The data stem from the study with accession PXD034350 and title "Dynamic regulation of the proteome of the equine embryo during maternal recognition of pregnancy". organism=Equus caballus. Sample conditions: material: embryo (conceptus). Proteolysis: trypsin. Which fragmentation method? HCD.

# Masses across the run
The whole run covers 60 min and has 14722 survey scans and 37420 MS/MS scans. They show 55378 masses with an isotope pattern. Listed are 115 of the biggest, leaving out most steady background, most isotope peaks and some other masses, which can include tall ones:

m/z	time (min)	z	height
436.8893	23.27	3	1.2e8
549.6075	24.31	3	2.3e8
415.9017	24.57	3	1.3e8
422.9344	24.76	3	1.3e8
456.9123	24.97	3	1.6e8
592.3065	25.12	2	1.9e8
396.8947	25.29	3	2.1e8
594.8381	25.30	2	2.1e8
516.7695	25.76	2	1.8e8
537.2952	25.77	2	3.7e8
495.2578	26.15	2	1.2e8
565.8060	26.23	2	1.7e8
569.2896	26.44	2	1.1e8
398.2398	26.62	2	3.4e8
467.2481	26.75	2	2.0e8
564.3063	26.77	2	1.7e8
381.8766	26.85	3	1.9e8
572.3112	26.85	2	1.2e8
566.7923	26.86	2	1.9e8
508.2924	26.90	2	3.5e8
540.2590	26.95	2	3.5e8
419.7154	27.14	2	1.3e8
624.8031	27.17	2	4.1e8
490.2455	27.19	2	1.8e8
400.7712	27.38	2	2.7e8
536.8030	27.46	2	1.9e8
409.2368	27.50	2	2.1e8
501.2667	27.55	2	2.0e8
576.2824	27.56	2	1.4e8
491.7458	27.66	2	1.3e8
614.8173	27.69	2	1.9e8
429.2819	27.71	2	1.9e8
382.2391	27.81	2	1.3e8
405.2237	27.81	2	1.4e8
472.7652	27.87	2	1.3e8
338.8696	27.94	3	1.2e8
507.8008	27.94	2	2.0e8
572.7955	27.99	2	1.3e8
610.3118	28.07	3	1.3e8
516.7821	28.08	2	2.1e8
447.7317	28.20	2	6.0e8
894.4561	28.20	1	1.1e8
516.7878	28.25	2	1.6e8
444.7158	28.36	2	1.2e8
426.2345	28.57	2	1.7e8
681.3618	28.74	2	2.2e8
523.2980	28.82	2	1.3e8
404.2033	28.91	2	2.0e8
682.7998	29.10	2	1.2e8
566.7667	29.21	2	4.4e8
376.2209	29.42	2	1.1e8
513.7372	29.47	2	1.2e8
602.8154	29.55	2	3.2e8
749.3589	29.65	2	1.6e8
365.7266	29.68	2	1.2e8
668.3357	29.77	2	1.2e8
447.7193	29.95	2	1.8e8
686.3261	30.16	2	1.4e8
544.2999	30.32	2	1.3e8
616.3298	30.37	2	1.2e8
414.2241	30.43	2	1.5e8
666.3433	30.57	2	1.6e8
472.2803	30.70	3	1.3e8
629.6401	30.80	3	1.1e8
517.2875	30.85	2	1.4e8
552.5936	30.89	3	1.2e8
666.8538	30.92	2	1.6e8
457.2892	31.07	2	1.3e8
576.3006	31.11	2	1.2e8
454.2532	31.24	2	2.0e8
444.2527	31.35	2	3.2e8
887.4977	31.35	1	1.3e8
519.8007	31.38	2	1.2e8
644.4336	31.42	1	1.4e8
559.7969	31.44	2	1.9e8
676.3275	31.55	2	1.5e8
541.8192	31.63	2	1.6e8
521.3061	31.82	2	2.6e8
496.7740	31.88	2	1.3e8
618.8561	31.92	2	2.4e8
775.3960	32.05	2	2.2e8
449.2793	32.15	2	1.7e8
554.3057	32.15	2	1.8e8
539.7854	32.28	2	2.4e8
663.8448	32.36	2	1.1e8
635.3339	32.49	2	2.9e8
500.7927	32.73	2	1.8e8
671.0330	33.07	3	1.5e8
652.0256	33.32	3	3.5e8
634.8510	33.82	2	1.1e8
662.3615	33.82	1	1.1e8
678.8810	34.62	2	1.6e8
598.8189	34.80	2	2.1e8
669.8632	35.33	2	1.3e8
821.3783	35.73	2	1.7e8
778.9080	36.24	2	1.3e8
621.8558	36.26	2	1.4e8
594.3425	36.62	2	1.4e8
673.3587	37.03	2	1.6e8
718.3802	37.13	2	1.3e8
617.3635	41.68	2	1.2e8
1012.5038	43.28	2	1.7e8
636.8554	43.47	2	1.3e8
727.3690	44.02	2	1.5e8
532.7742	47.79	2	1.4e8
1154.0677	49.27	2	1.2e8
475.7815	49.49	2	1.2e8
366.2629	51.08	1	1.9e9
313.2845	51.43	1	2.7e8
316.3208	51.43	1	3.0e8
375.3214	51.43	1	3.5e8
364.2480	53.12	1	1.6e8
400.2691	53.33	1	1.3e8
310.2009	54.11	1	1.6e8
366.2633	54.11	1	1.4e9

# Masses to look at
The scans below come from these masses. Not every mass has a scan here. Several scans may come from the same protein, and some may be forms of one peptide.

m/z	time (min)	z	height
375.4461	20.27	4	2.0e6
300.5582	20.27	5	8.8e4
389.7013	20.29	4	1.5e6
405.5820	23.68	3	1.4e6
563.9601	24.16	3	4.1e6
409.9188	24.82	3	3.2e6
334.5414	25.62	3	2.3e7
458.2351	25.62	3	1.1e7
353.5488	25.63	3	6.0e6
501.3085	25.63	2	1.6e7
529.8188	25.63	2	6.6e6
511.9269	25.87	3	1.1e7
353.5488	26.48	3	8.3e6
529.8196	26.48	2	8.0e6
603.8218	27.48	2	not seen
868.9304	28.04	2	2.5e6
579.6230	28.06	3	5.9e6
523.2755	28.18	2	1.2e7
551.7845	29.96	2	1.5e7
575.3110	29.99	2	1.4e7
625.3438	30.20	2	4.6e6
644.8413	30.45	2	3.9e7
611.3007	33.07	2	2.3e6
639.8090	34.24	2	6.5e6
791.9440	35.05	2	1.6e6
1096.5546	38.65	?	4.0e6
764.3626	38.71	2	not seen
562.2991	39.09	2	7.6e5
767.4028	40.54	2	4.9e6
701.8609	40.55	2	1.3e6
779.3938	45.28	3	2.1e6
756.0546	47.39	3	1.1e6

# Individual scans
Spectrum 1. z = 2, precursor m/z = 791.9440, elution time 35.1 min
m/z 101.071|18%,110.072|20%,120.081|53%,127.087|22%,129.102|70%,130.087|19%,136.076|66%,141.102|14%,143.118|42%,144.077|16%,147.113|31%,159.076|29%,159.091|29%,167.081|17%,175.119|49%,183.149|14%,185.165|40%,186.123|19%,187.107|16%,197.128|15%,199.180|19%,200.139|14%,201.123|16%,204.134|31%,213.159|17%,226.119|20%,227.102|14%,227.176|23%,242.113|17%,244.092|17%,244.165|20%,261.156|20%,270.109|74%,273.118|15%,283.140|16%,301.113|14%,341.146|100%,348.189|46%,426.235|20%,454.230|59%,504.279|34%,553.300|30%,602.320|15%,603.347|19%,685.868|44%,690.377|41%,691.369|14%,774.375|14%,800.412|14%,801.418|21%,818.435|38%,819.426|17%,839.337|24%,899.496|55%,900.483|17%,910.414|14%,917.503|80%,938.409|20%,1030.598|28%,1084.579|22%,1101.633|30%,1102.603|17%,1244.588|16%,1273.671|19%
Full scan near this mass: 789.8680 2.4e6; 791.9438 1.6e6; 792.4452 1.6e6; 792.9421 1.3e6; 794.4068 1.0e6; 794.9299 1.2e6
Assigned peaks:
m/z 147.11: y1
m/z 204.13: y2
m/z 261.16: y3
m/z 348.19: y4
m/z 504.28: y6
m/z 603.35: y7
m/z 690.38: y8
m/z 818.44: y9
m/z 917.50: y10
m/z 1030.60: y11
m/z 1101.63: y12
m/z 1273.67: y13
m/z 685.87: y14(2+)
m/z 213.16: b2
m/z 553.30: b5
m/z 129.10: y1-H2O
m/z 130.09: y1-NH3
m/z 186.12: y2-H2O
m/z 187.11: y2-NH3
m/z 801.42: y9-NH3
m/z 899.50: y10-H2O
m/z 900.48: y10-NH3
m/z 185.17: a2
m/z 341.15: int. PD(+57.02)A
m/z 454.23: int. LPD(+57.02)A
m/z 101.07: imm Q
Putative peptide: VLPD(+57.02)AIVQSVGVSGGK (0.90)
From: Apoptosis-inducing factor 1, mitochondrial (AIFM1, F6WXF6)

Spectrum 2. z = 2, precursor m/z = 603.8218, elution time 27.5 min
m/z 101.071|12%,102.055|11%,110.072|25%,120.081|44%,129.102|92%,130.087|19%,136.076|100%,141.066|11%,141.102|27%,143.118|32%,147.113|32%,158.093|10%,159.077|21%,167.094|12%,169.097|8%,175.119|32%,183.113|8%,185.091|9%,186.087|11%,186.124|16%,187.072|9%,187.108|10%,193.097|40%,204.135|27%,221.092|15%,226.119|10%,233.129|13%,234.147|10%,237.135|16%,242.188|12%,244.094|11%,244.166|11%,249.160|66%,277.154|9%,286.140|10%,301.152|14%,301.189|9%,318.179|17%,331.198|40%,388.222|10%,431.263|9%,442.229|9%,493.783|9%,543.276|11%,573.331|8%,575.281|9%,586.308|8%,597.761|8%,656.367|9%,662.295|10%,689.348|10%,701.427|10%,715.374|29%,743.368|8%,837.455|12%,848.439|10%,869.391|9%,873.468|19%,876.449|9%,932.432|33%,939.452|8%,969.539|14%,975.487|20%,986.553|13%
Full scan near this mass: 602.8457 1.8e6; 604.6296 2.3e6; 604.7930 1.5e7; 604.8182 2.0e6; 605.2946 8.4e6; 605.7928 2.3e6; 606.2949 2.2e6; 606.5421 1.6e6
Assigned peaks:
m/z 147.11: y1
m/z 234.15: y2
m/z 331.20: y3
m/z 573.33: y5
m/z 701.43: y6
m/z 873.47: y7
m/z 986.55: y8
m/z 493.78: y8(2+)
m/z 221.09: b2
m/z 876.45: b7
m/z 129.10: y1-H2O
m/z 130.09: y1-NH3
m/z 442.23: y4-H2O
m/z 969.54: y8-NH3
m/z 193.10: a2
m/z 543.28: int. D(+57.02)KLE
m/z 102.06: imm E
m/z 136.08: imm Y
Putative peptide: GYLD(+57.02)KLEPSK (0.70) or anything else (0.30)
From: ATP synthase subunit alpha (ATP5F1A, F6XUJ2), if the peptide is right

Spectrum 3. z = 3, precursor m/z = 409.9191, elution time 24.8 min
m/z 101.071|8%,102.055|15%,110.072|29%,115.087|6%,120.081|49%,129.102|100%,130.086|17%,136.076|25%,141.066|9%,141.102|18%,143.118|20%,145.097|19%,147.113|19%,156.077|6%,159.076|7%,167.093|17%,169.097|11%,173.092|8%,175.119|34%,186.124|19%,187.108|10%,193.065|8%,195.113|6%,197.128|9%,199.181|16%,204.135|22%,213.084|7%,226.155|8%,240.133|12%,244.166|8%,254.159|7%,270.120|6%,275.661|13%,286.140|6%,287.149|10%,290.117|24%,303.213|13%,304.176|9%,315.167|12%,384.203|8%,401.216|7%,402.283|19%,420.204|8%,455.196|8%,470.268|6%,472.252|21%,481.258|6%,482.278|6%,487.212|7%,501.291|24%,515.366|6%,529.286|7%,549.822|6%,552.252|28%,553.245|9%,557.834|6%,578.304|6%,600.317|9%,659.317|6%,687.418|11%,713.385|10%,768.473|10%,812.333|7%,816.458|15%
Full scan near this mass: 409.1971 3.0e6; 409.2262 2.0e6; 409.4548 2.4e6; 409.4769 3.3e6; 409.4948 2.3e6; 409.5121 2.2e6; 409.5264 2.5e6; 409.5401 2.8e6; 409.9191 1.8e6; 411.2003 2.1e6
Assigned peaks:
m/z 175.12: y1
m/z 303.21: y2
m/z 402.28: y3
m/z 515.37: y4
m/z 687.42: y6
m/z 816.46: y7
m/z 501.29: y8(2+)
m/z 557.83: y9(2+)
m/z 713.39: b6
m/z 199.18: a2
m/z 102.06: imm E
Putative peptide: LIK(+57.02)EGDIVKR (0.70) or anything else (0.30)
From: ATP synthase subunit alpha (ATP5F1A, F6XUJ2), if the peptide is right

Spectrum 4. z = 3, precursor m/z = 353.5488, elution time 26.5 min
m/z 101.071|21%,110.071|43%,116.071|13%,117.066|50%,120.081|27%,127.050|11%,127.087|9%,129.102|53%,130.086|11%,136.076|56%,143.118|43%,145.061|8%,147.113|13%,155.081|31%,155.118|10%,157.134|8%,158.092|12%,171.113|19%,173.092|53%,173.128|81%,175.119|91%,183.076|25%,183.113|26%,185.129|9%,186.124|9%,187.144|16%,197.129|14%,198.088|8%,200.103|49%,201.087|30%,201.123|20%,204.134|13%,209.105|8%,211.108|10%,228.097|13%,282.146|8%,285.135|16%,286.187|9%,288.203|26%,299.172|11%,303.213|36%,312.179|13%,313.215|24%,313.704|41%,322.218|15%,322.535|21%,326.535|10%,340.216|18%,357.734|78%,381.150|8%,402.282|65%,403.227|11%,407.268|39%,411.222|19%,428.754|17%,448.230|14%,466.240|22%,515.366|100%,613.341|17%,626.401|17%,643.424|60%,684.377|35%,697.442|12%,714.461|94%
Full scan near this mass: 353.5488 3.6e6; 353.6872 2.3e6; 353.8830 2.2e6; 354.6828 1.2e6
Assigned peaks:
m/z 175.12: y1
m/z 303.21: y2
m/z 402.28: y3
m/z 515.37: y4
m/z 643.42: y5
m/z 322.22: y5(2+)
m/z 714.46: y6
m/z 357.73: y6(2+)
m/z 407.27: y7(2+)
m/z 145.06: b1
m/z 158.09: y1-NH3
m/z 286.19: y2-NH3
m/z 626.40: y5-NH3
m/z 313.70: y5-NH3(2+)
m/z 228.10: b2-H2O
m/z 117.07: a1
m/z 143.12: int. VA-CO
m/z 171.11: int. VA
m/z 173.13: int. TV-CO
m/z 183.11: int. TV-H2O
m/z 200.10: int. AQ
m/z 201.12: int. TV
m/z 299.17: int. VAQ
m/z 101.07: imm Q
Putative peptide: (+57.02)-STVAQLVKR (0.90)
From: ATP synthase subunit alpha (ATP5F1A, F6XUJ2)

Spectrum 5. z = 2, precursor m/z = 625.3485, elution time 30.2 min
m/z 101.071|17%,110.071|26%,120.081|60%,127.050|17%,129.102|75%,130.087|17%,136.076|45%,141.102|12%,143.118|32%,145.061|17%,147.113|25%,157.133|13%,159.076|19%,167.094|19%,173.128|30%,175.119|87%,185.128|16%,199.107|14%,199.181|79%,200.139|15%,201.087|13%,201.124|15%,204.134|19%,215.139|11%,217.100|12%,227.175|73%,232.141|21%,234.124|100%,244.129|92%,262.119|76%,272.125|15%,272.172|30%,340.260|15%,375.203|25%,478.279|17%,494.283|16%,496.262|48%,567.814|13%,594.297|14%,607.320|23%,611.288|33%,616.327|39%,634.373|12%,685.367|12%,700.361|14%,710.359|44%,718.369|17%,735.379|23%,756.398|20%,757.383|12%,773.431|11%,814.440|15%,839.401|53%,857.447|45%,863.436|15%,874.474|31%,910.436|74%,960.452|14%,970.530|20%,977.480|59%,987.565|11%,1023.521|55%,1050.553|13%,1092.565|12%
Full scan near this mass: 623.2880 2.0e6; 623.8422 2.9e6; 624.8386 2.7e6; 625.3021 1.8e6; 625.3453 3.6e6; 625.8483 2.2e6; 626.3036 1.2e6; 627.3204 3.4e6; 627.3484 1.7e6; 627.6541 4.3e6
Assigned peaks:
m/z 175.12: y1
m/z 272.17: y2
m/z 496.26: y4
m/z 611.29: y5
m/z 710.36: y6
m/z 839.40: y7
m/z 910.44: y8
m/z 1023.52: y9
m/z 227.18: b2
m/z 340.26: b3
m/z 199.18: a2
m/z 110.07: imm H
Putative peptide: LLLAEVDSHPR (0.99)
From: Vanin 2 (VNN1, A0A5F5Q314)

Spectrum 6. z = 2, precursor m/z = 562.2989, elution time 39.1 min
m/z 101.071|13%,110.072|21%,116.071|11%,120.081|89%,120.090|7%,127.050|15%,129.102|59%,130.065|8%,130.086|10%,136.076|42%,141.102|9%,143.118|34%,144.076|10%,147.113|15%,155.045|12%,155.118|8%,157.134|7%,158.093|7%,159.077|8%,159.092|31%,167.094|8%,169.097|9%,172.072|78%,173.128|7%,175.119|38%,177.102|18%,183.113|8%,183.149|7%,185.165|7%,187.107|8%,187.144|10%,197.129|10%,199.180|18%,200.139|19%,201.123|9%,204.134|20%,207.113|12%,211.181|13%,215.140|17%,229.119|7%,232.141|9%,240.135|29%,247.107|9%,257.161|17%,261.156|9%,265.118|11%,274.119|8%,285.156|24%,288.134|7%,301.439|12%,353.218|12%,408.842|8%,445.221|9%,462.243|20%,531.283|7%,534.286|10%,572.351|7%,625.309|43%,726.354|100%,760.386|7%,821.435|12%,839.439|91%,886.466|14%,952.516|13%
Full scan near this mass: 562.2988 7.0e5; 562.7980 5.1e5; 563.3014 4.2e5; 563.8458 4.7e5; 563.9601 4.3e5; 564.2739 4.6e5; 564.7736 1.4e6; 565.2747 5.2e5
Assigned peaks:
m/z 175.12: y1
m/z 462.24: y3
m/z 625.31: y4
m/z 726.35: y5
m/z 839.44: y6
m/z 952.52: y7
m/z 172.07: b2
m/z 285.16: b3
m/z 158.09: y1-NH3
m/z 445.22: y3-NH3
m/z 821.44: y6-H2O
m/z 155.05: b2-NH3
m/z 144.08: a2
m/z 257.16: a3
m/z 187.14: int. LT-CO
m/z 197.13: int. LT-H2O
m/z 215.14: int. LT
m/z 247.11: int. TY-H2O
m/z 265.12: int. TY
m/z 288.13: int. WT
m/z 136.08: imm Y
m/z 159.09: imm W
Putative peptide: GNILTYWTR (0.99)
From: Transmembrane protein 126A (TMEM126A, F6RI92)

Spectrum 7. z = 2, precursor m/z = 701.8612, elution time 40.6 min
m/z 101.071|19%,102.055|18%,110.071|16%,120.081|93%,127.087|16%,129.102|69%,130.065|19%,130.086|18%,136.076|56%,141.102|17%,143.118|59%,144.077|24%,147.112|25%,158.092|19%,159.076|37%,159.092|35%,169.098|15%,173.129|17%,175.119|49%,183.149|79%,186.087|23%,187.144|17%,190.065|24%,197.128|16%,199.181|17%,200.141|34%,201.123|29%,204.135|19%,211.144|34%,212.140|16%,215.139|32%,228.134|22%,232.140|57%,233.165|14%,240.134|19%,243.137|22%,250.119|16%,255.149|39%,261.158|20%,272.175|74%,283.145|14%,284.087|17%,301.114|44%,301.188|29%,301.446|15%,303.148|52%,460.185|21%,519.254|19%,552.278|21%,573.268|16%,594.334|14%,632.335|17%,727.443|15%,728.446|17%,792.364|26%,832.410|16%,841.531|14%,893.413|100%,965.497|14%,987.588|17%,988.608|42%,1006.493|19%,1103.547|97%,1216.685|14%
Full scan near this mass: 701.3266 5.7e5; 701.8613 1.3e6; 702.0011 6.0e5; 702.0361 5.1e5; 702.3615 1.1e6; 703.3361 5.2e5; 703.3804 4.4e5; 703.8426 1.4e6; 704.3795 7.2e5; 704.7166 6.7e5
Assigned peaks:
m/z 175.12: y1
m/z 232.14: y2
m/z 519.25: y5
m/z 632.34: y6
m/z 792.36: y7
m/z 893.41: y8
m/z 1006.49: y9
m/z 1103.55: y10
m/z 552.28: y10(2+)
m/z 158.09: y1-NH3
m/z 272.18: a2
m/z 159.09: imm W
Putative peptide: WLPITC(+57.02)LTADGR (0.99)
From: Acyl-coenzyme A diphosphatase NUDT19 (NUDT19, A0A9L0TMY8)

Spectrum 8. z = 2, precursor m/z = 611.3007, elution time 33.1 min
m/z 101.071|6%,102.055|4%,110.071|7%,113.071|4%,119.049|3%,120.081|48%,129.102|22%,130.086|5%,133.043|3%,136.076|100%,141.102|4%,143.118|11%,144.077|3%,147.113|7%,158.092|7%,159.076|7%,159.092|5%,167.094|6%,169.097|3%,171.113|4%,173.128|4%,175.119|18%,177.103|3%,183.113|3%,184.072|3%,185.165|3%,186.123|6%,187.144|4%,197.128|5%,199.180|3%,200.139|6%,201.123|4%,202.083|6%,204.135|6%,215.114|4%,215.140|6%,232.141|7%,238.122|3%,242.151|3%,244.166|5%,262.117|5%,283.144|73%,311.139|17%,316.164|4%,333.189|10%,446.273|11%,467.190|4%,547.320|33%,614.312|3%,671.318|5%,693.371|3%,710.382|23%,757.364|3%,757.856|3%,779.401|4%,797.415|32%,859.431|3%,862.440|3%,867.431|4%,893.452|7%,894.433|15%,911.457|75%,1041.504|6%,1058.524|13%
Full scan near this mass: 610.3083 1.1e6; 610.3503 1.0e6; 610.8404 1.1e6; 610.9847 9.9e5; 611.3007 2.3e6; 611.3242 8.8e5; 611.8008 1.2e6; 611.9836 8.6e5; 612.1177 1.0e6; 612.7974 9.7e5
Assigned peaks:
m/z 175.12: y1
m/z 232.14: y2
m/z 333.19: y3
m/z 446.27: y4
m/z 547.32: y5
m/z 710.38: y6
m/z 797.42: y7
m/z 911.46: y8
m/z 1058.52: y9
m/z 311.14: b2
m/z 158.09: y1-NH3
m/z 215.11: y2-NH3
m/z 316.16: y3-NH3
m/z 779.40: y7-H2O
m/z 893.45: y8-H2O
m/z 894.43: y8-NH3
m/z 1041.50: y9-NH3
m/z 283.14: a2
m/z 159.08: int. TG
m/z 184.07: int. NS-H2O
m/z 187.14: int. TL-CO
m/z 197.13: int. TL-H2O
m/z 202.08: int. NS
m/z 215.14: int. TL
m/z 262.12: int. FN
m/z 120.08: imm F
m/z 136.08: imm Y
Putative peptide: YFNSYTLTGR (0.99)
From: ATP synthase membrane subunit k (A0A9L0SKE8)

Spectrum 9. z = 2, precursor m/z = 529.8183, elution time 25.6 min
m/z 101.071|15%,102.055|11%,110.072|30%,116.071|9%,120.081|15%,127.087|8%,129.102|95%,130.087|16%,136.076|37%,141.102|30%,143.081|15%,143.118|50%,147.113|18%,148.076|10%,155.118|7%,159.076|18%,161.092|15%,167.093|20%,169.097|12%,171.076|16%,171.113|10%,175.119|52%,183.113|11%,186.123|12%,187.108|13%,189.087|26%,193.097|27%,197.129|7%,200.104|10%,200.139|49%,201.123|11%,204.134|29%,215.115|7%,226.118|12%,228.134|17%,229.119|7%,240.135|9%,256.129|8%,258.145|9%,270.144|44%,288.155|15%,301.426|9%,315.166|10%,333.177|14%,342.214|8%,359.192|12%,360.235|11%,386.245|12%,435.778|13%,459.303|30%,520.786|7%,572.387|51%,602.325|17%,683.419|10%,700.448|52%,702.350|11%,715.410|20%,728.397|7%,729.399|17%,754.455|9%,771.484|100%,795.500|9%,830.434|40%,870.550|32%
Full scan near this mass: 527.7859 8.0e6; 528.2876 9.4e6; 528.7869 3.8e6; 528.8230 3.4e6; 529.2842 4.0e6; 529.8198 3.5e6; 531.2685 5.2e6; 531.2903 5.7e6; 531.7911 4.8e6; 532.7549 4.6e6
Assigned peaks:
m/z 175.12: y1
m/z 360.24: y2
m/z 459.30: y3
m/z 572.39: y4
m/z 700.45: y5
m/z 771.48: y6
m/z 386.25: y6(2+)
m/z 870.55: y7
m/z 435.78: y7(2+)
m/z 189.09: b2
m/z 288.16: b3
m/z 359.19: b4
m/z 683.42: y5-NH3
m/z 342.21: y5-NH3(2+)
m/z 754.46: y6-NH3
m/z 171.08: b2-H2O
m/z 270.14: b3-H2O
m/z 161.09: a2
m/z 101.07: imm Q
Putative peptide: STVAQLVK(+57.02)R (0.90)
From: ATP synthase subunit alpha (ATP5F1A, F6XUJ2)

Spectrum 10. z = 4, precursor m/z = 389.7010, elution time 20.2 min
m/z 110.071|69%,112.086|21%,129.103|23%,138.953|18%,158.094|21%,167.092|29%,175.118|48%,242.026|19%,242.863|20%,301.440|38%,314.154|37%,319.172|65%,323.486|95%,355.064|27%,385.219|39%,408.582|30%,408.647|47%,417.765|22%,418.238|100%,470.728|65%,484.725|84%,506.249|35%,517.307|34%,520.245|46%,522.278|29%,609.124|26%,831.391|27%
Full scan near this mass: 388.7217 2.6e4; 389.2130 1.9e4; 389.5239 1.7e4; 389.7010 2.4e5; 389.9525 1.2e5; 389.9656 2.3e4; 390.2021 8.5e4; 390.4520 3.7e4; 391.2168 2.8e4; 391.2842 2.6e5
Assigned peaks:
m/z 175.12: y1
m/z 319.17: y3
m/z 418.24: y4
m/z 517.31: y5
m/z 385.22: b3
m/z 522.28: b4
m/z 831.39: b6
m/z 484.73: b7(2+)
m/z 323.49: b7(3+)
m/z 520.25: b8(2+)
m/z 158.09: y1-NH3
m/z 110.07: imm H
m/z 112.09: imm R-NH3
Putative peptide: RVEHH(+57.02)DHAVVSGR (0.35) or RVEHHD(+57.02)HAVVSGR (0.20) or RVEHHDH(+57.02)AVVSGR (0.15) or anything else (0.30)
Localization is not certain.
From: Apoptosis-inducing factor 1, mitochondrial (AIFM1, F6WXF6), if the peptide is right

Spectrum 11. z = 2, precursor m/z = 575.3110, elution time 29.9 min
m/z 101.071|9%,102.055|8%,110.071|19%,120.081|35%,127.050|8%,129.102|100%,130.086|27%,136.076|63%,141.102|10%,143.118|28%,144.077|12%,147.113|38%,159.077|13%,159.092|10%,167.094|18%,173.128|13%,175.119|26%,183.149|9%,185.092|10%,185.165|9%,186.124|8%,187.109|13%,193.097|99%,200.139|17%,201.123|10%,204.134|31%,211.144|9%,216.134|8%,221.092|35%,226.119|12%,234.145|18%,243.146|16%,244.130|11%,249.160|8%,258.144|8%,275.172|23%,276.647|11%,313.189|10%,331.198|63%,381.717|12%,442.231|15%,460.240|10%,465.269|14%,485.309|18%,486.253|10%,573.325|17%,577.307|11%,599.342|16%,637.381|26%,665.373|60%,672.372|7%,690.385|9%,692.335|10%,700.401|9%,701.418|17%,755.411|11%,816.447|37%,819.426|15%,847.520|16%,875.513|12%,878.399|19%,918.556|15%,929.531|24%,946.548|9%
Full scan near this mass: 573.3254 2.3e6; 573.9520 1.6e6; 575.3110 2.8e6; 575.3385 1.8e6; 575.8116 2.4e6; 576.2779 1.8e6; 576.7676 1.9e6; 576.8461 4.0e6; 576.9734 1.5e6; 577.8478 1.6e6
Assigned peaks:
m/z 147.11: y1
m/z 234.15: y2
m/z 331.20: y3
m/z 460.24: y4
m/z 573.33: y5
m/z 701.42: y6
m/z 816.45: y7
m/z 929.53: y8
m/z 465.27: y8(2+)
m/z 221.09: b2
m/z 690.39: b6
m/z 819.43: b7
m/z 129.10: y1-H2O
m/z 130.09: y1-NH3
m/z 216.13: y2-H2O
m/z 313.19: y3-H2O
m/z 442.23: y4-H2O
m/z 672.37: b6-H2O
m/z 193.10: a2
m/z 185.09: int. PS
m/z 244.13: int. DK
m/z 486.25: int. DKLE
m/z 102.06: imm E
m/z 136.08: imm Y
Putative peptide: GYLDKLEPSK (0.99)
From: ATP synthase subunit alpha (ATP5F1A, F6XUJ2)

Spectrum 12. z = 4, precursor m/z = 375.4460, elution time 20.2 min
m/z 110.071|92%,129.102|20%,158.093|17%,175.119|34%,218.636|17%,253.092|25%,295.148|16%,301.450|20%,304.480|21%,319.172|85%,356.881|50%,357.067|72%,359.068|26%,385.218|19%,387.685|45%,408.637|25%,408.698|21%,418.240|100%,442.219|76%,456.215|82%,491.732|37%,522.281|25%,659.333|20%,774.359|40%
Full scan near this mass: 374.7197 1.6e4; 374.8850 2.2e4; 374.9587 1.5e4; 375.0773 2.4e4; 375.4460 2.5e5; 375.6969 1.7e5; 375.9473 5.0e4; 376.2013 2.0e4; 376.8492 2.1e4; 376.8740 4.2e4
Assigned peaks:
m/z 175.12: y1
m/z 319.17: y3
m/z 418.24: y4
m/z 385.22: b3
m/z 522.28: b4
m/z 659.33: b5
m/z 774.36: b6
m/z 387.69: b6(2+)
m/z 456.22: b7(2+)
m/z 304.48: b7(3+)
m/z 491.73: b8(2+)
m/z 442.22: b12(3+)
m/z 158.09: y1-NH3
m/z 253.09: int. HD
m/z 110.07: imm H
Putative peptide: RVEHHDHAVVSGR (0.99)
From: Apoptosis-inducing factor 1, mitochondrial (AIFM1, F6WXF6)

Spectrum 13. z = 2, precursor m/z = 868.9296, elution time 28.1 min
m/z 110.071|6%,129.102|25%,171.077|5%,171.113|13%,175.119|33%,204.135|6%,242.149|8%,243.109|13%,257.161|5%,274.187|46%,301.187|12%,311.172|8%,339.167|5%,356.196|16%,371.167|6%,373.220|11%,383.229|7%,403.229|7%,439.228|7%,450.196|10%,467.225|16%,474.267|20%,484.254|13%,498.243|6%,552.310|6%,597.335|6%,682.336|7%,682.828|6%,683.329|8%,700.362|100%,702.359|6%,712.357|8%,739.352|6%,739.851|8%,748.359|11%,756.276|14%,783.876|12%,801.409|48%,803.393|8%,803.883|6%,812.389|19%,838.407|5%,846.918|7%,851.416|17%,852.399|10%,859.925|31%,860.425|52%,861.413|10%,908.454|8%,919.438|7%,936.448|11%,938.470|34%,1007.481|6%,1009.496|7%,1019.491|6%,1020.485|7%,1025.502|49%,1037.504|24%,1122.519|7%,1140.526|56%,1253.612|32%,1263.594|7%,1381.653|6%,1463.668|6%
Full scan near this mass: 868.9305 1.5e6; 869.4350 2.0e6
Assigned peaks:
m/z 175.12: y1
m/z 274.19: y2
m/z 403.23: y3
m/z 474.27: y4
m/z 700.36: y6
m/z 801.41: y7
m/z 938.47: y8
m/z 1025.50: y9
m/z 1140.53: y10
m/z 1253.61: y11
m/z 748.36: y13(2+)
m/z 783.88: y14(2+)
m/z 812.39: y15(2+)
m/z 171.11: b2
m/z 242.15: b3
m/z 356.20: b4
m/z 484.25: b5
m/z 597.34: b6
m/z 712.36: b7
m/z 936.45: b9
m/z 1037.50: b10
m/z 1263.59: b12
m/z 1463.67: b14
m/z 257.16: y2-NH3
m/z 683.33: y6-NH3
m/z 1007.48: y9-H2O
m/z 1122.52: y10-H2O
m/z 682.34: y12-H2O(2+)
m/z 682.83: y12-NH3(2+)
m/z 739.35: y13-H2O(2+)
m/z 739.85: y13-NH3(2+)
m/z 803.88: y15-NH3(2+)
m/z 339.17: b4-NH3
m/z 467.23: b5-NH3
m/z 1019.49: b10-H2O
m/z 908.45: a9
m/z 859.93: prec-H2O(2+)
m/z 860.43: prec-NH3(2+)
m/z 243.11: int. NQ
m/z 371.17: int. GANQ
m/z 110.07: imm H
m/z 1020.49: b10-H2O+i
Putative peptide: LGANQLDSHTPEAEVR (0.99)
From: Serine protease 8 (PRSS8, F7BC37)

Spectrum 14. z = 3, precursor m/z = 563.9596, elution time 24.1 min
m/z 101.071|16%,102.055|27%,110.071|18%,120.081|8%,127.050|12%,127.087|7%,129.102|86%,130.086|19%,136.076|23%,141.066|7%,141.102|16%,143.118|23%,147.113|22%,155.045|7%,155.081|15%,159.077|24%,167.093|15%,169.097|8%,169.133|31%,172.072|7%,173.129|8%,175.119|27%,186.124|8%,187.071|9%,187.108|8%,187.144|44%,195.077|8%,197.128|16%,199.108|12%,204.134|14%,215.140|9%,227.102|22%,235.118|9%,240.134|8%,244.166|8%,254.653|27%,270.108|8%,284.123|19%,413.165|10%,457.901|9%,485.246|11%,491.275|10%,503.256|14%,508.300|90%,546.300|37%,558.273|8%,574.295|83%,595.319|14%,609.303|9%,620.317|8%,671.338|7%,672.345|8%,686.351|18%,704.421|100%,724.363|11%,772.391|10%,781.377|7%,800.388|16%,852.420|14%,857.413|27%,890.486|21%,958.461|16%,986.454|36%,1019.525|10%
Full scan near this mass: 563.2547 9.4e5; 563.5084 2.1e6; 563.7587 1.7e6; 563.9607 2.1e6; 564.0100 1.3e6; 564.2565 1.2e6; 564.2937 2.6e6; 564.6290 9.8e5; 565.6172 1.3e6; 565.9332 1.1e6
Assigned peaks:
m/z 175.12: y1
m/z 508.30: y4
m/z 254.65: y4(2+)
m/z 704.42: y6
m/z 890.49: y8
m/z 1019.53: y9
m/z 503.26: b5
m/z 574.30: b6
m/z 800.39: b8
m/z 857.41: b9
m/z 986.45: b10
m/z 491.28: y4-NH3
m/z 672.35: y13-H2O(2+)
m/z 485.25: b5-H2O
m/z 546.30: a6
m/z 772.39: a8
m/z 958.46: a10
m/z 141.07: int. SA-H2O
m/z 141.10: int. AP-CO
m/z 159.08: int. SA
m/z 169.10: int. AP
m/z 169.13: int. PV-CO
m/z 187.07: int. EG
m/z 197.13: int. PV
m/z 199.11: int. PE-CO
m/z 227.10: int. PE
m/z 235.12: int. PH
m/z 284.12: int. PEG
m/z 413.17: int. PEGE
m/z 102.06: imm E
m/z 110.07: imm H
Putative peptide: RATSSAPEGEPVPHVR (0.99)
From: Apoptosis-inducing factor 1, mitochondrial (AIFM1, F6WXF6)

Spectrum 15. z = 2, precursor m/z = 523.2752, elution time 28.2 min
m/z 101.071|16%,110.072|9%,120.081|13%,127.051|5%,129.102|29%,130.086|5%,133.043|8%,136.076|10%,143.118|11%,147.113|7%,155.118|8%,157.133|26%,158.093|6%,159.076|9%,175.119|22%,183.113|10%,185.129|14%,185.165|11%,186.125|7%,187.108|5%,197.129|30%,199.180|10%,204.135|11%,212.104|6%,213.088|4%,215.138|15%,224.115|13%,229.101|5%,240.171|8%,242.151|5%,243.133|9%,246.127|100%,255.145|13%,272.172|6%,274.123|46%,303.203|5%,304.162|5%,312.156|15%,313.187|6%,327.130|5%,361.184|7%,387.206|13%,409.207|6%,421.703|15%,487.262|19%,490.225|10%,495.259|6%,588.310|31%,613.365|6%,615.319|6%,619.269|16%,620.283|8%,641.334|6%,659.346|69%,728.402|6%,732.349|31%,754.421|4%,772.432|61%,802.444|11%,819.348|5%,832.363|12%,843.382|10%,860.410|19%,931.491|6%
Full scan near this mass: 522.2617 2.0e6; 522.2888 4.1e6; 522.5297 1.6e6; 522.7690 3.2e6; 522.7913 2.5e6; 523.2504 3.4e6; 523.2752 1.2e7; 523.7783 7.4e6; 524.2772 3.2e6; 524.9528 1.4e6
Assigned peaks:
m/z 175.12: y1
m/z 272.17: y2
m/z 487.26: y5
m/z 588.31: y6
m/z 659.35: y7
m/z 772.43: y8
m/z 274.12: b2
m/z 387.21: b3
m/z 158.09: y1-NH3
m/z 255.15: y2-NH3
m/z 641.33: y7-H2O
m/z 754.42: y8-H2O
m/z 133.04: a1
m/z 246.13: a2
m/z 157.13: int. IA-CO
m/z 159.08: int. TG
m/z 185.13: int. IA
Putative peptide: C(+57.02)LIATGGTPR (0.99)
From: Apoptosis-inducing factor 1, mitochondrial (AIFM1, F6WXF6)

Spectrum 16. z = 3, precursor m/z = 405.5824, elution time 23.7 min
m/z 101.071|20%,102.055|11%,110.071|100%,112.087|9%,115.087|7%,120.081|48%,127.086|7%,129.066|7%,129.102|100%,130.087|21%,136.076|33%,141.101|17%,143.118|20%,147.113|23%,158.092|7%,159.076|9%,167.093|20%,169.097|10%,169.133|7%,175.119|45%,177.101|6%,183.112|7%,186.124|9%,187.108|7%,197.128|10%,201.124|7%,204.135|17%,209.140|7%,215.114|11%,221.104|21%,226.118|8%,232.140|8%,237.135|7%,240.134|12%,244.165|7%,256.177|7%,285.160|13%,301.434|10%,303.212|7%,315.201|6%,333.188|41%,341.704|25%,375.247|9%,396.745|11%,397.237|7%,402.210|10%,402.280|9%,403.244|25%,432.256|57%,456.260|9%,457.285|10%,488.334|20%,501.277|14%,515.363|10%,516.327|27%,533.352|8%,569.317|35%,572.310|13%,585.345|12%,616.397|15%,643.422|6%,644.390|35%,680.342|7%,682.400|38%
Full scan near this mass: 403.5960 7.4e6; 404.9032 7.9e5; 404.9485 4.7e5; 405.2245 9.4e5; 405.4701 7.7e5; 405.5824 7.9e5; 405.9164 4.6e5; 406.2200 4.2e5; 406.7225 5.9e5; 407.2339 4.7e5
Assigned peaks:
m/z 175.12: y1
m/z 303.21: y2
m/z 402.28: y3
m/z 515.36: y4
m/z 643.42: y5
m/z 402.21: b3
m/z 501.28: b4
m/z 572.31: b5
m/z 158.09: y1-NH3
m/z 101.07: imm Q
m/z 112.09: imm R-NH3
Putative peptide: (+57.02)-RSTVAQLVKR (0.25) or anything else (0.75)
From: ATP synthase subunit alpha (ATP5F1A, F6XUJ2), if the peptide is right

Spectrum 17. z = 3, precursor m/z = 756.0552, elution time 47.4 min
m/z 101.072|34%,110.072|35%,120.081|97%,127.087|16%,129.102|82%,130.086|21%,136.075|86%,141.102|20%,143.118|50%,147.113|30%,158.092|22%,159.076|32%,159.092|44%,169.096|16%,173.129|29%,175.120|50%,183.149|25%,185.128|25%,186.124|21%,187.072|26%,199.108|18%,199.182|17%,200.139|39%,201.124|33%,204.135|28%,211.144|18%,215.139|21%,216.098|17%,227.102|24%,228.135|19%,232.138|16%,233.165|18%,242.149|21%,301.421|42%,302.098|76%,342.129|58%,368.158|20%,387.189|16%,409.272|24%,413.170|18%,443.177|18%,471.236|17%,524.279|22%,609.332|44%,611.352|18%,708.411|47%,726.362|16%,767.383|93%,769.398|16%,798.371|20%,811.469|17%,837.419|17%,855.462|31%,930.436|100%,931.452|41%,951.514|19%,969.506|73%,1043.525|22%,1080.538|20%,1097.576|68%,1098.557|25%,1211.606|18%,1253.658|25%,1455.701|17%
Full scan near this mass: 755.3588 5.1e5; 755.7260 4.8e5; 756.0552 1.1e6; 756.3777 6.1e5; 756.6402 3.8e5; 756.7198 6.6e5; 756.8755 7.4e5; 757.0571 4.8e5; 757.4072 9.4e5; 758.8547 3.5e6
Assigned peaks:
m/z 175.12: y1
m/z 524.28: y4
m/z 767.38: y6
m/z 930.44: y7
m/z 1043.53: y8
m/z 1455.70: y12
m/z 611.35: b6
m/z 811.47: b8
m/z 1211.61: y10-H2O
m/z 368.16: b4-NH3
m/z 101.07: a1
m/z 158.09: a2
m/z 342.13: int. PED
m/z 413.17: int. PEDA
m/z 443.18: int. TPED
m/z 120.08: imm F
m/z 136.08: imm Y
m/z 159.09: imm W
Putative peptide: QGAQIIVTPEDALYGWTFTR (0.90)
From: Vanin 2 (VNN1, A0A5F5Q314)

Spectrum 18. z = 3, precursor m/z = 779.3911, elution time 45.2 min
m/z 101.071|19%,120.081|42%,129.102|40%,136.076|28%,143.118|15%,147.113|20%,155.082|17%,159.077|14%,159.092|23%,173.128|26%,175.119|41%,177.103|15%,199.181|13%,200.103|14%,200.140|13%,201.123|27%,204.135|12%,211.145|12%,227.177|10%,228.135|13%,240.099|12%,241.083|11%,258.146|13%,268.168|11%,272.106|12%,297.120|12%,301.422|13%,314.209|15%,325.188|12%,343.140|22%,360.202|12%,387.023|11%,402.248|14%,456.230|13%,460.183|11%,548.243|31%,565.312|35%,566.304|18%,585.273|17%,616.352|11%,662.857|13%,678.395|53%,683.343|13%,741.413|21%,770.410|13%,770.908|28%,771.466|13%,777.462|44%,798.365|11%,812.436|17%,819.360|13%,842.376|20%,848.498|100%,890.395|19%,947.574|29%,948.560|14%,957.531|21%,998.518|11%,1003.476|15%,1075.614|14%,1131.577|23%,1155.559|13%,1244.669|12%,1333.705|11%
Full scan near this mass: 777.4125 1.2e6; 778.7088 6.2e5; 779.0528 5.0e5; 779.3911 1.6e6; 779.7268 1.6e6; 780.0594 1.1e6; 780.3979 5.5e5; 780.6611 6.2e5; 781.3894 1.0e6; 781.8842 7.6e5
Assigned peaks: none
Putative peptide: unassigned

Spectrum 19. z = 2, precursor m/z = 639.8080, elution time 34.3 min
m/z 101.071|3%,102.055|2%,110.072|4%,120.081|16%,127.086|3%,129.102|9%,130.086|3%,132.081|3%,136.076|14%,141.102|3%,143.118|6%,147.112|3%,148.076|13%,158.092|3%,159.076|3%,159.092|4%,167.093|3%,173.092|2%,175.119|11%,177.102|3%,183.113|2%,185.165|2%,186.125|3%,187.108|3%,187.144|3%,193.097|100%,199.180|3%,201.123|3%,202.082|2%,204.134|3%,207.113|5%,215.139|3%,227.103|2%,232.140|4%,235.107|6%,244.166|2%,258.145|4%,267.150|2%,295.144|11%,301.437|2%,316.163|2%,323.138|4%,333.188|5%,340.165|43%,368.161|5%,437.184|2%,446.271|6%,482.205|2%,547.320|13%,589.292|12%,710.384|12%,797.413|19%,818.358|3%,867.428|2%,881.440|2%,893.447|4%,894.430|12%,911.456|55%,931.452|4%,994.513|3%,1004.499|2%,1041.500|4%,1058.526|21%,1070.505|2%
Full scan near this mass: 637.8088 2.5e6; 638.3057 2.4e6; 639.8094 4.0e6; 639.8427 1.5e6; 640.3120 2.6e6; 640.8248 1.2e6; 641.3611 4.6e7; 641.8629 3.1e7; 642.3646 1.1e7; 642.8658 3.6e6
Compared with scan 8, this peptide measures about 57.01 Da heavier. Shared peaks include that scan's y2, y3, y4, y5, y6, y7, y8 and y9. Moved by the same mass: that scan's b2 to 368.16.
Assigned peaks:
m/z 175.12: y1
m/z 232.14: y2
m/z 333.19: y3
m/z 446.27: y4
m/z 547.32: y5
m/z 710.38: y6
m/z 797.41: y7
m/z 911.46: y8
m/z 1058.53: y9
m/z 368.16: b2
m/z 482.21: b3
m/z 158.09: y1-NH3
m/z 316.16: y3-NH3
m/z 893.45: y8-H2O
m/z 894.43: y8-NH3
m/z 1041.50: y9-NH3
m/z 193.10: a1
m/z 340.17: a2
m/z 159.08: int. TG
m/z 187.14: int. TL-CO
m/z 202.08: int. NS
m/z 215.14: int. TL
m/z 120.08: imm F
m/z 136.08: imm Y
Putative peptide: (+57.02)-YFNSYTLTGR (0.80) or anything else (0.20)
From: ATP synthase membrane subunit k (A0A9L0SKE8), if the peptide is right

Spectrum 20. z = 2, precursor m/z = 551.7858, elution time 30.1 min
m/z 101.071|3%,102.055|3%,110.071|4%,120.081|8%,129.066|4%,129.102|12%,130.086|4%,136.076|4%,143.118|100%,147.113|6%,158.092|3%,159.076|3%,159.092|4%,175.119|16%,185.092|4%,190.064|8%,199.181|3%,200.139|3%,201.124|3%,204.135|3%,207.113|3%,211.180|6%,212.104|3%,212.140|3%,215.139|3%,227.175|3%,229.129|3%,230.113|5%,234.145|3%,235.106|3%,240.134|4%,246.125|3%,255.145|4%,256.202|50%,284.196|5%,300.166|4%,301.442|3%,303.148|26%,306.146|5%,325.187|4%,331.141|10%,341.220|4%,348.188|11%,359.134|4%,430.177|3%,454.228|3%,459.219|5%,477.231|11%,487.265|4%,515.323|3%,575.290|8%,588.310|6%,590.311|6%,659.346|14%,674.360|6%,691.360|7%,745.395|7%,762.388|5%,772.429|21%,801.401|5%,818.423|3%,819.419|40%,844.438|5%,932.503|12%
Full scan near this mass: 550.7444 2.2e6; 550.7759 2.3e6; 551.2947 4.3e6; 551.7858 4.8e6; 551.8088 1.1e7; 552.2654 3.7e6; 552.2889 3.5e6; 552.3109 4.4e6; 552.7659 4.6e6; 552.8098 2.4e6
Against scan 15, the neutral mass is about 57.02 Da heavier. The peaks in common include scan 15's y1, y5, y6, y7 and y8. Shifted by that mass: scan 15's b2 to 331.14.
Assigned peaks:
m/z 175.12: y1
m/z 487.27: y5
m/z 588.31: y6
m/z 659.35: y7
m/z 772.43: y8
m/z 331.14: b2
m/z 158.09: y1-NH3
m/z 255.15: y2-NH3
m/z 190.06: a1
m/z 303.15: a2
m/z 212.10: int. ATG-H2O
m/z 230.11: int. ATG
Putative peptide: (+57.02)-C(+57.02)LIATGGTPR (0.75) or anything else (0.25)
From: Apoptosis-inducing factor 1, mitochondrial (AIFM1, F6WXF6), if the peptide is right

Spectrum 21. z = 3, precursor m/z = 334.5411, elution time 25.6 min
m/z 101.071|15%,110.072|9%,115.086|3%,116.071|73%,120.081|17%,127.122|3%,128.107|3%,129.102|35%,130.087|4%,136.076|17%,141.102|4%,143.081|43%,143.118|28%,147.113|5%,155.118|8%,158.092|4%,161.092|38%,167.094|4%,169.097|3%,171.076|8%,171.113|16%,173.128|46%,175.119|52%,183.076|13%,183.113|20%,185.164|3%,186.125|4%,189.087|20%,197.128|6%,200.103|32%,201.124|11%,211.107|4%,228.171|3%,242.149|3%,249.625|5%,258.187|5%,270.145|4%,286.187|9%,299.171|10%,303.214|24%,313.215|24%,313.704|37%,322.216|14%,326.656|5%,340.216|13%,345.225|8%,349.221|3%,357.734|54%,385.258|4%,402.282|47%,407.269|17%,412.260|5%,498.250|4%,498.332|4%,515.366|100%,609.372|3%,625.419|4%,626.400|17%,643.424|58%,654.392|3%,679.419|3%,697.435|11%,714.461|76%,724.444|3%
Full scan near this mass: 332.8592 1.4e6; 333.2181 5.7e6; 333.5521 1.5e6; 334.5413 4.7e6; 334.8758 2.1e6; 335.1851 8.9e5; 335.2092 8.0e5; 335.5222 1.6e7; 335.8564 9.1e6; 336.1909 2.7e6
Relative to scan 9, the neutral mass is about 57.02 Da lighter. Shared peaks include scan 9's b2 and y1. Moved by the same mass: that scan's y2 to 303.21, y3 to 402.28, y4 to 515.37, y5 to 643.42, y6 to 714.46.
Assigned peaks:
m/z 175.12: y1
m/z 303.21: y2
m/z 402.28: y3
m/z 515.37: y4
m/z 258.19: y4(2+)
m/z 643.42: y5
m/z 322.22: y5(2+)
m/z 714.46: y6
m/z 357.73: y6(2+)
m/z 407.27: y7(2+)
m/z 189.09: b2
m/z 158.09: y1-NH3
m/z 286.19: y2-NH3
m/z 385.26: y3-NH3
m/z 626.40: y5-NH3
m/z 313.70: y5-NH3(2+)
m/z 697.44: y6-NH3
m/z 349.22: y6-NH3(2+)
m/z 171.08: b2-H2O
m/z 270.15: b3-H2O
m/z 161.09: a2
m/z 143.12: int. VA-CO
m/z 171.11: int. VA
m/z 173.13: int. TV-CO
m/z 183.11: int. TV-H2O
m/z 200.10: int. AQ
m/z 201.12: int. TV
m/z 228.17: int. VK
m/z 242.15: int. QL
m/z 299.17: int. VAQ
m/z 101.07: imm Q
Putative peptide: STVAQLVKR (0.99)
From: ATP synthase subunit alpha (ATP5F1A, F6XUJ2)

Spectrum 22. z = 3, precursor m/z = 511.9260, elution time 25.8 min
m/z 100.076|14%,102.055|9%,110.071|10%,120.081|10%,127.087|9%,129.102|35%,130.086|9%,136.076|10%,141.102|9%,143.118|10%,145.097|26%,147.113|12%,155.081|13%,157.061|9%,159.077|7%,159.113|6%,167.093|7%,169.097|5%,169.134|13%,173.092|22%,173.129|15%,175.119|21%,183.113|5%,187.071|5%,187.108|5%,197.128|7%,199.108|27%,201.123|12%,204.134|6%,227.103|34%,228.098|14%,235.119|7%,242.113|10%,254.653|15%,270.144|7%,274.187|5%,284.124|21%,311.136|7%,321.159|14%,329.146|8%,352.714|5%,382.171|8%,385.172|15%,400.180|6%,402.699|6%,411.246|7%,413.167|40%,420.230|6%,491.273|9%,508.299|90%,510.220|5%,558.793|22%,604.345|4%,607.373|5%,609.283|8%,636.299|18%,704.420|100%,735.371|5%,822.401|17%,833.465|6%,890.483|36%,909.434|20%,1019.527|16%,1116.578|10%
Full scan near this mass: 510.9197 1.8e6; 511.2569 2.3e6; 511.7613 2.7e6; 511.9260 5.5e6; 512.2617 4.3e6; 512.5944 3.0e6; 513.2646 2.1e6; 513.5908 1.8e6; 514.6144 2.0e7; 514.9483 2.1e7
Compared with scan 14, the neutral mass is about 156.10 Da lighter. Shared peaks include that scan's y1, y4, y4(2+), y6, y8 and y9.
Assigned peaks:
m/z 175.12: y1
m/z 274.19: y2
m/z 411.25: y3
m/z 508.30: y4
m/z 254.65: y4(2+)
m/z 607.37: y5
m/z 704.42: y6
m/z 352.71: y6(2+)
m/z 833.47: y7
m/z 890.48: y8
m/z 1019.53: y9
m/z 1116.58: y10
m/z 558.79: y10(2+)
m/z 173.09: b2
m/z 491.27: y4-NH3
m/z 155.08: b2-H2O
m/z 242.11: b3-H2O
m/z 329.15: b4-H2O
m/z 400.18: b5-H2O
m/z 145.10: a2
m/z 141.10: int. AP-CO
m/z 159.08: int. SA
m/z 169.10: int. AP
m/z 169.13: int. PV-CO
m/z 187.07: int. EG
m/z 197.13: int. PV
m/z 199.11: int. PE-CO
m/z 227.10: int. PE
m/z 235.12: int. PH
m/z 284.12: int. PEG
m/z 385.17: int. SAPE
m/z 413.17: int. PEGE
m/z 510.22: int. PEGEP
m/z 102.06: imm E
m/z 110.07: imm H
Putative peptide: ATSSAPEGEPVPHVR (0.99)
From: Apoptosis-inducing factor 1, mitochondrial (AIFM1, F6WXF6)

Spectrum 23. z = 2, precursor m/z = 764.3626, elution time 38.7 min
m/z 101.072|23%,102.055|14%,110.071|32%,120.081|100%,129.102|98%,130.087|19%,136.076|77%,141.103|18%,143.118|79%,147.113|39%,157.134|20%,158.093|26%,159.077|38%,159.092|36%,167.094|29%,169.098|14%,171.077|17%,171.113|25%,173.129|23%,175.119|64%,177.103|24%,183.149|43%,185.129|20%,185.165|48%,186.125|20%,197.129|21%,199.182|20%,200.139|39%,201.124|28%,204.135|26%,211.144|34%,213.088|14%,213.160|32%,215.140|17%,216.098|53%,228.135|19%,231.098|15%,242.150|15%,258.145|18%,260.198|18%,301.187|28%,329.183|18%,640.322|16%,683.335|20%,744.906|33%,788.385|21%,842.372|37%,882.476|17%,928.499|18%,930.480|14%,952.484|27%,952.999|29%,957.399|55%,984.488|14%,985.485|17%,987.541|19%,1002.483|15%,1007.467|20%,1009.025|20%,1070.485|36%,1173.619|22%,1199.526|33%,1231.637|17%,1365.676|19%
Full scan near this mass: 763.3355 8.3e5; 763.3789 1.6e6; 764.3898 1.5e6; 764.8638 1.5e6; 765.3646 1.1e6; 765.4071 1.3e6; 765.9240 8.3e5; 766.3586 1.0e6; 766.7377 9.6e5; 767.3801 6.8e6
Assigned peaks: none
Putative peptide: no peptide assigned

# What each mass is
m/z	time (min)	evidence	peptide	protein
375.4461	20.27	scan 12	RVEHHDHAVVSGR	AIFM1
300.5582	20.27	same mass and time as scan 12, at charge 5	RVEHHDHAVVSGR	AIFM1
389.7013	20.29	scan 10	RVEHH(+57.02)DHAVVSGR (only a guess)	AIFM1, if the peptide is right
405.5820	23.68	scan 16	(+57.02)-RSTVAQLVKR (only a guess)	ATP5F1A, if the peptide is right
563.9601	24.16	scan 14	RATSSAPEGEPVPHVR	AIFM1
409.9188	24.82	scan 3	LIK(+57.02)EGDIVKR (uncertain)	ATP5F1A, if the peptide is right
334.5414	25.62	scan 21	STVAQLVKR	ATP5F1A
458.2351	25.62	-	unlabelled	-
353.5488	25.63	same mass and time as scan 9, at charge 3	STVAQLVK(+57.02)R	ATP5F1A
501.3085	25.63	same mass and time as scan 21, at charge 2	STVAQLVKR	ATP5F1A
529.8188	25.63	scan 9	STVAQLVK(+57.02)R	ATP5F1A
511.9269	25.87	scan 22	ATSSAPEGEPVPHVR	AIFM1
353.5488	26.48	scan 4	(+57.02)-STVAQLVKR	ATP5F1A
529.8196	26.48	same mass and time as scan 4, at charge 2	(+57.02)-STVAQLVKR	ATP5F1A
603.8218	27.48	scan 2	GYLD(+57.02)KLEPSK (uncertain)	ATP5F1A, if the peptide is right
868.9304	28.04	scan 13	LGANQLDSHTPEAEVR	PRSS8
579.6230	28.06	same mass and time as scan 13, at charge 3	LGANQLDSHTPEAEVR	PRSS8
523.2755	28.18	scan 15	C(+57.02)LIATGGTPR	AIFM1
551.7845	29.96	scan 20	(+57.02)-C(+57.02)LIATGGTPR (uncertain)	AIFM1, if the peptide is right
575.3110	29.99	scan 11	GYLDKLEPSK	ATP5F1A
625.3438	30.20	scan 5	LLLAEVDSHPR	VNN1
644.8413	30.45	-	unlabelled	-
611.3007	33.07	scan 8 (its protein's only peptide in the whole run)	YFNSYTLTGR	ATP synthase membrane subunit k (A0A9L0SKE8) (rests on one peptide)
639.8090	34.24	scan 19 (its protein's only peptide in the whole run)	(+57.02)-YFNSYTLTGR (uncertain)	ATP synthase membrane subunit k (A0A9L0SKE8), if the peptide is right (rests on one peptide)
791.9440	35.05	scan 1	VLPD(+57.02)AIVQSVGVSGGK	AIFM1
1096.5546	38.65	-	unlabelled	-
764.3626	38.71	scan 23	unlabelled	-
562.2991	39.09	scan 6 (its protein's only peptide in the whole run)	GNILTYWTR	TMEM126A (rests on one peptide)
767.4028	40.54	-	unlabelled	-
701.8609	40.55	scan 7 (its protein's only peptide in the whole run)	WLPITC(+57.02)LTADGR	NUDT19 (rests on one peptide)
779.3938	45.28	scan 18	unlabelled	-
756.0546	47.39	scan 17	QGAQIIVTPEDALYGWTFTR	VNN1

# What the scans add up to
- Scans 1, 12, 14, 15 and 22: 5 peptides of Apoptosis-inducing factor 1, mitochondrial (AIFM1, F6WXF6). These scans cover residues 112-127, 256-265, 363-378 and 451-463 of its 625 residues. Scans 10 and 20 may belong here too.
- Scans 4, 9, 11 and 21: 2 peptides of ATP synthase subunit alpha (ATP5F1A, F6XUJ2). These scans cover residues 254-262 and 494-503 of its 553 residues. Scans 2, 3 and 16 may belong here too.
- Scans 5 and 17: 2 peptides of Vanin 2 (VNN1, A0A5F5Q314). These scans cover residues 71-90 and 299-309 of its 517 residues.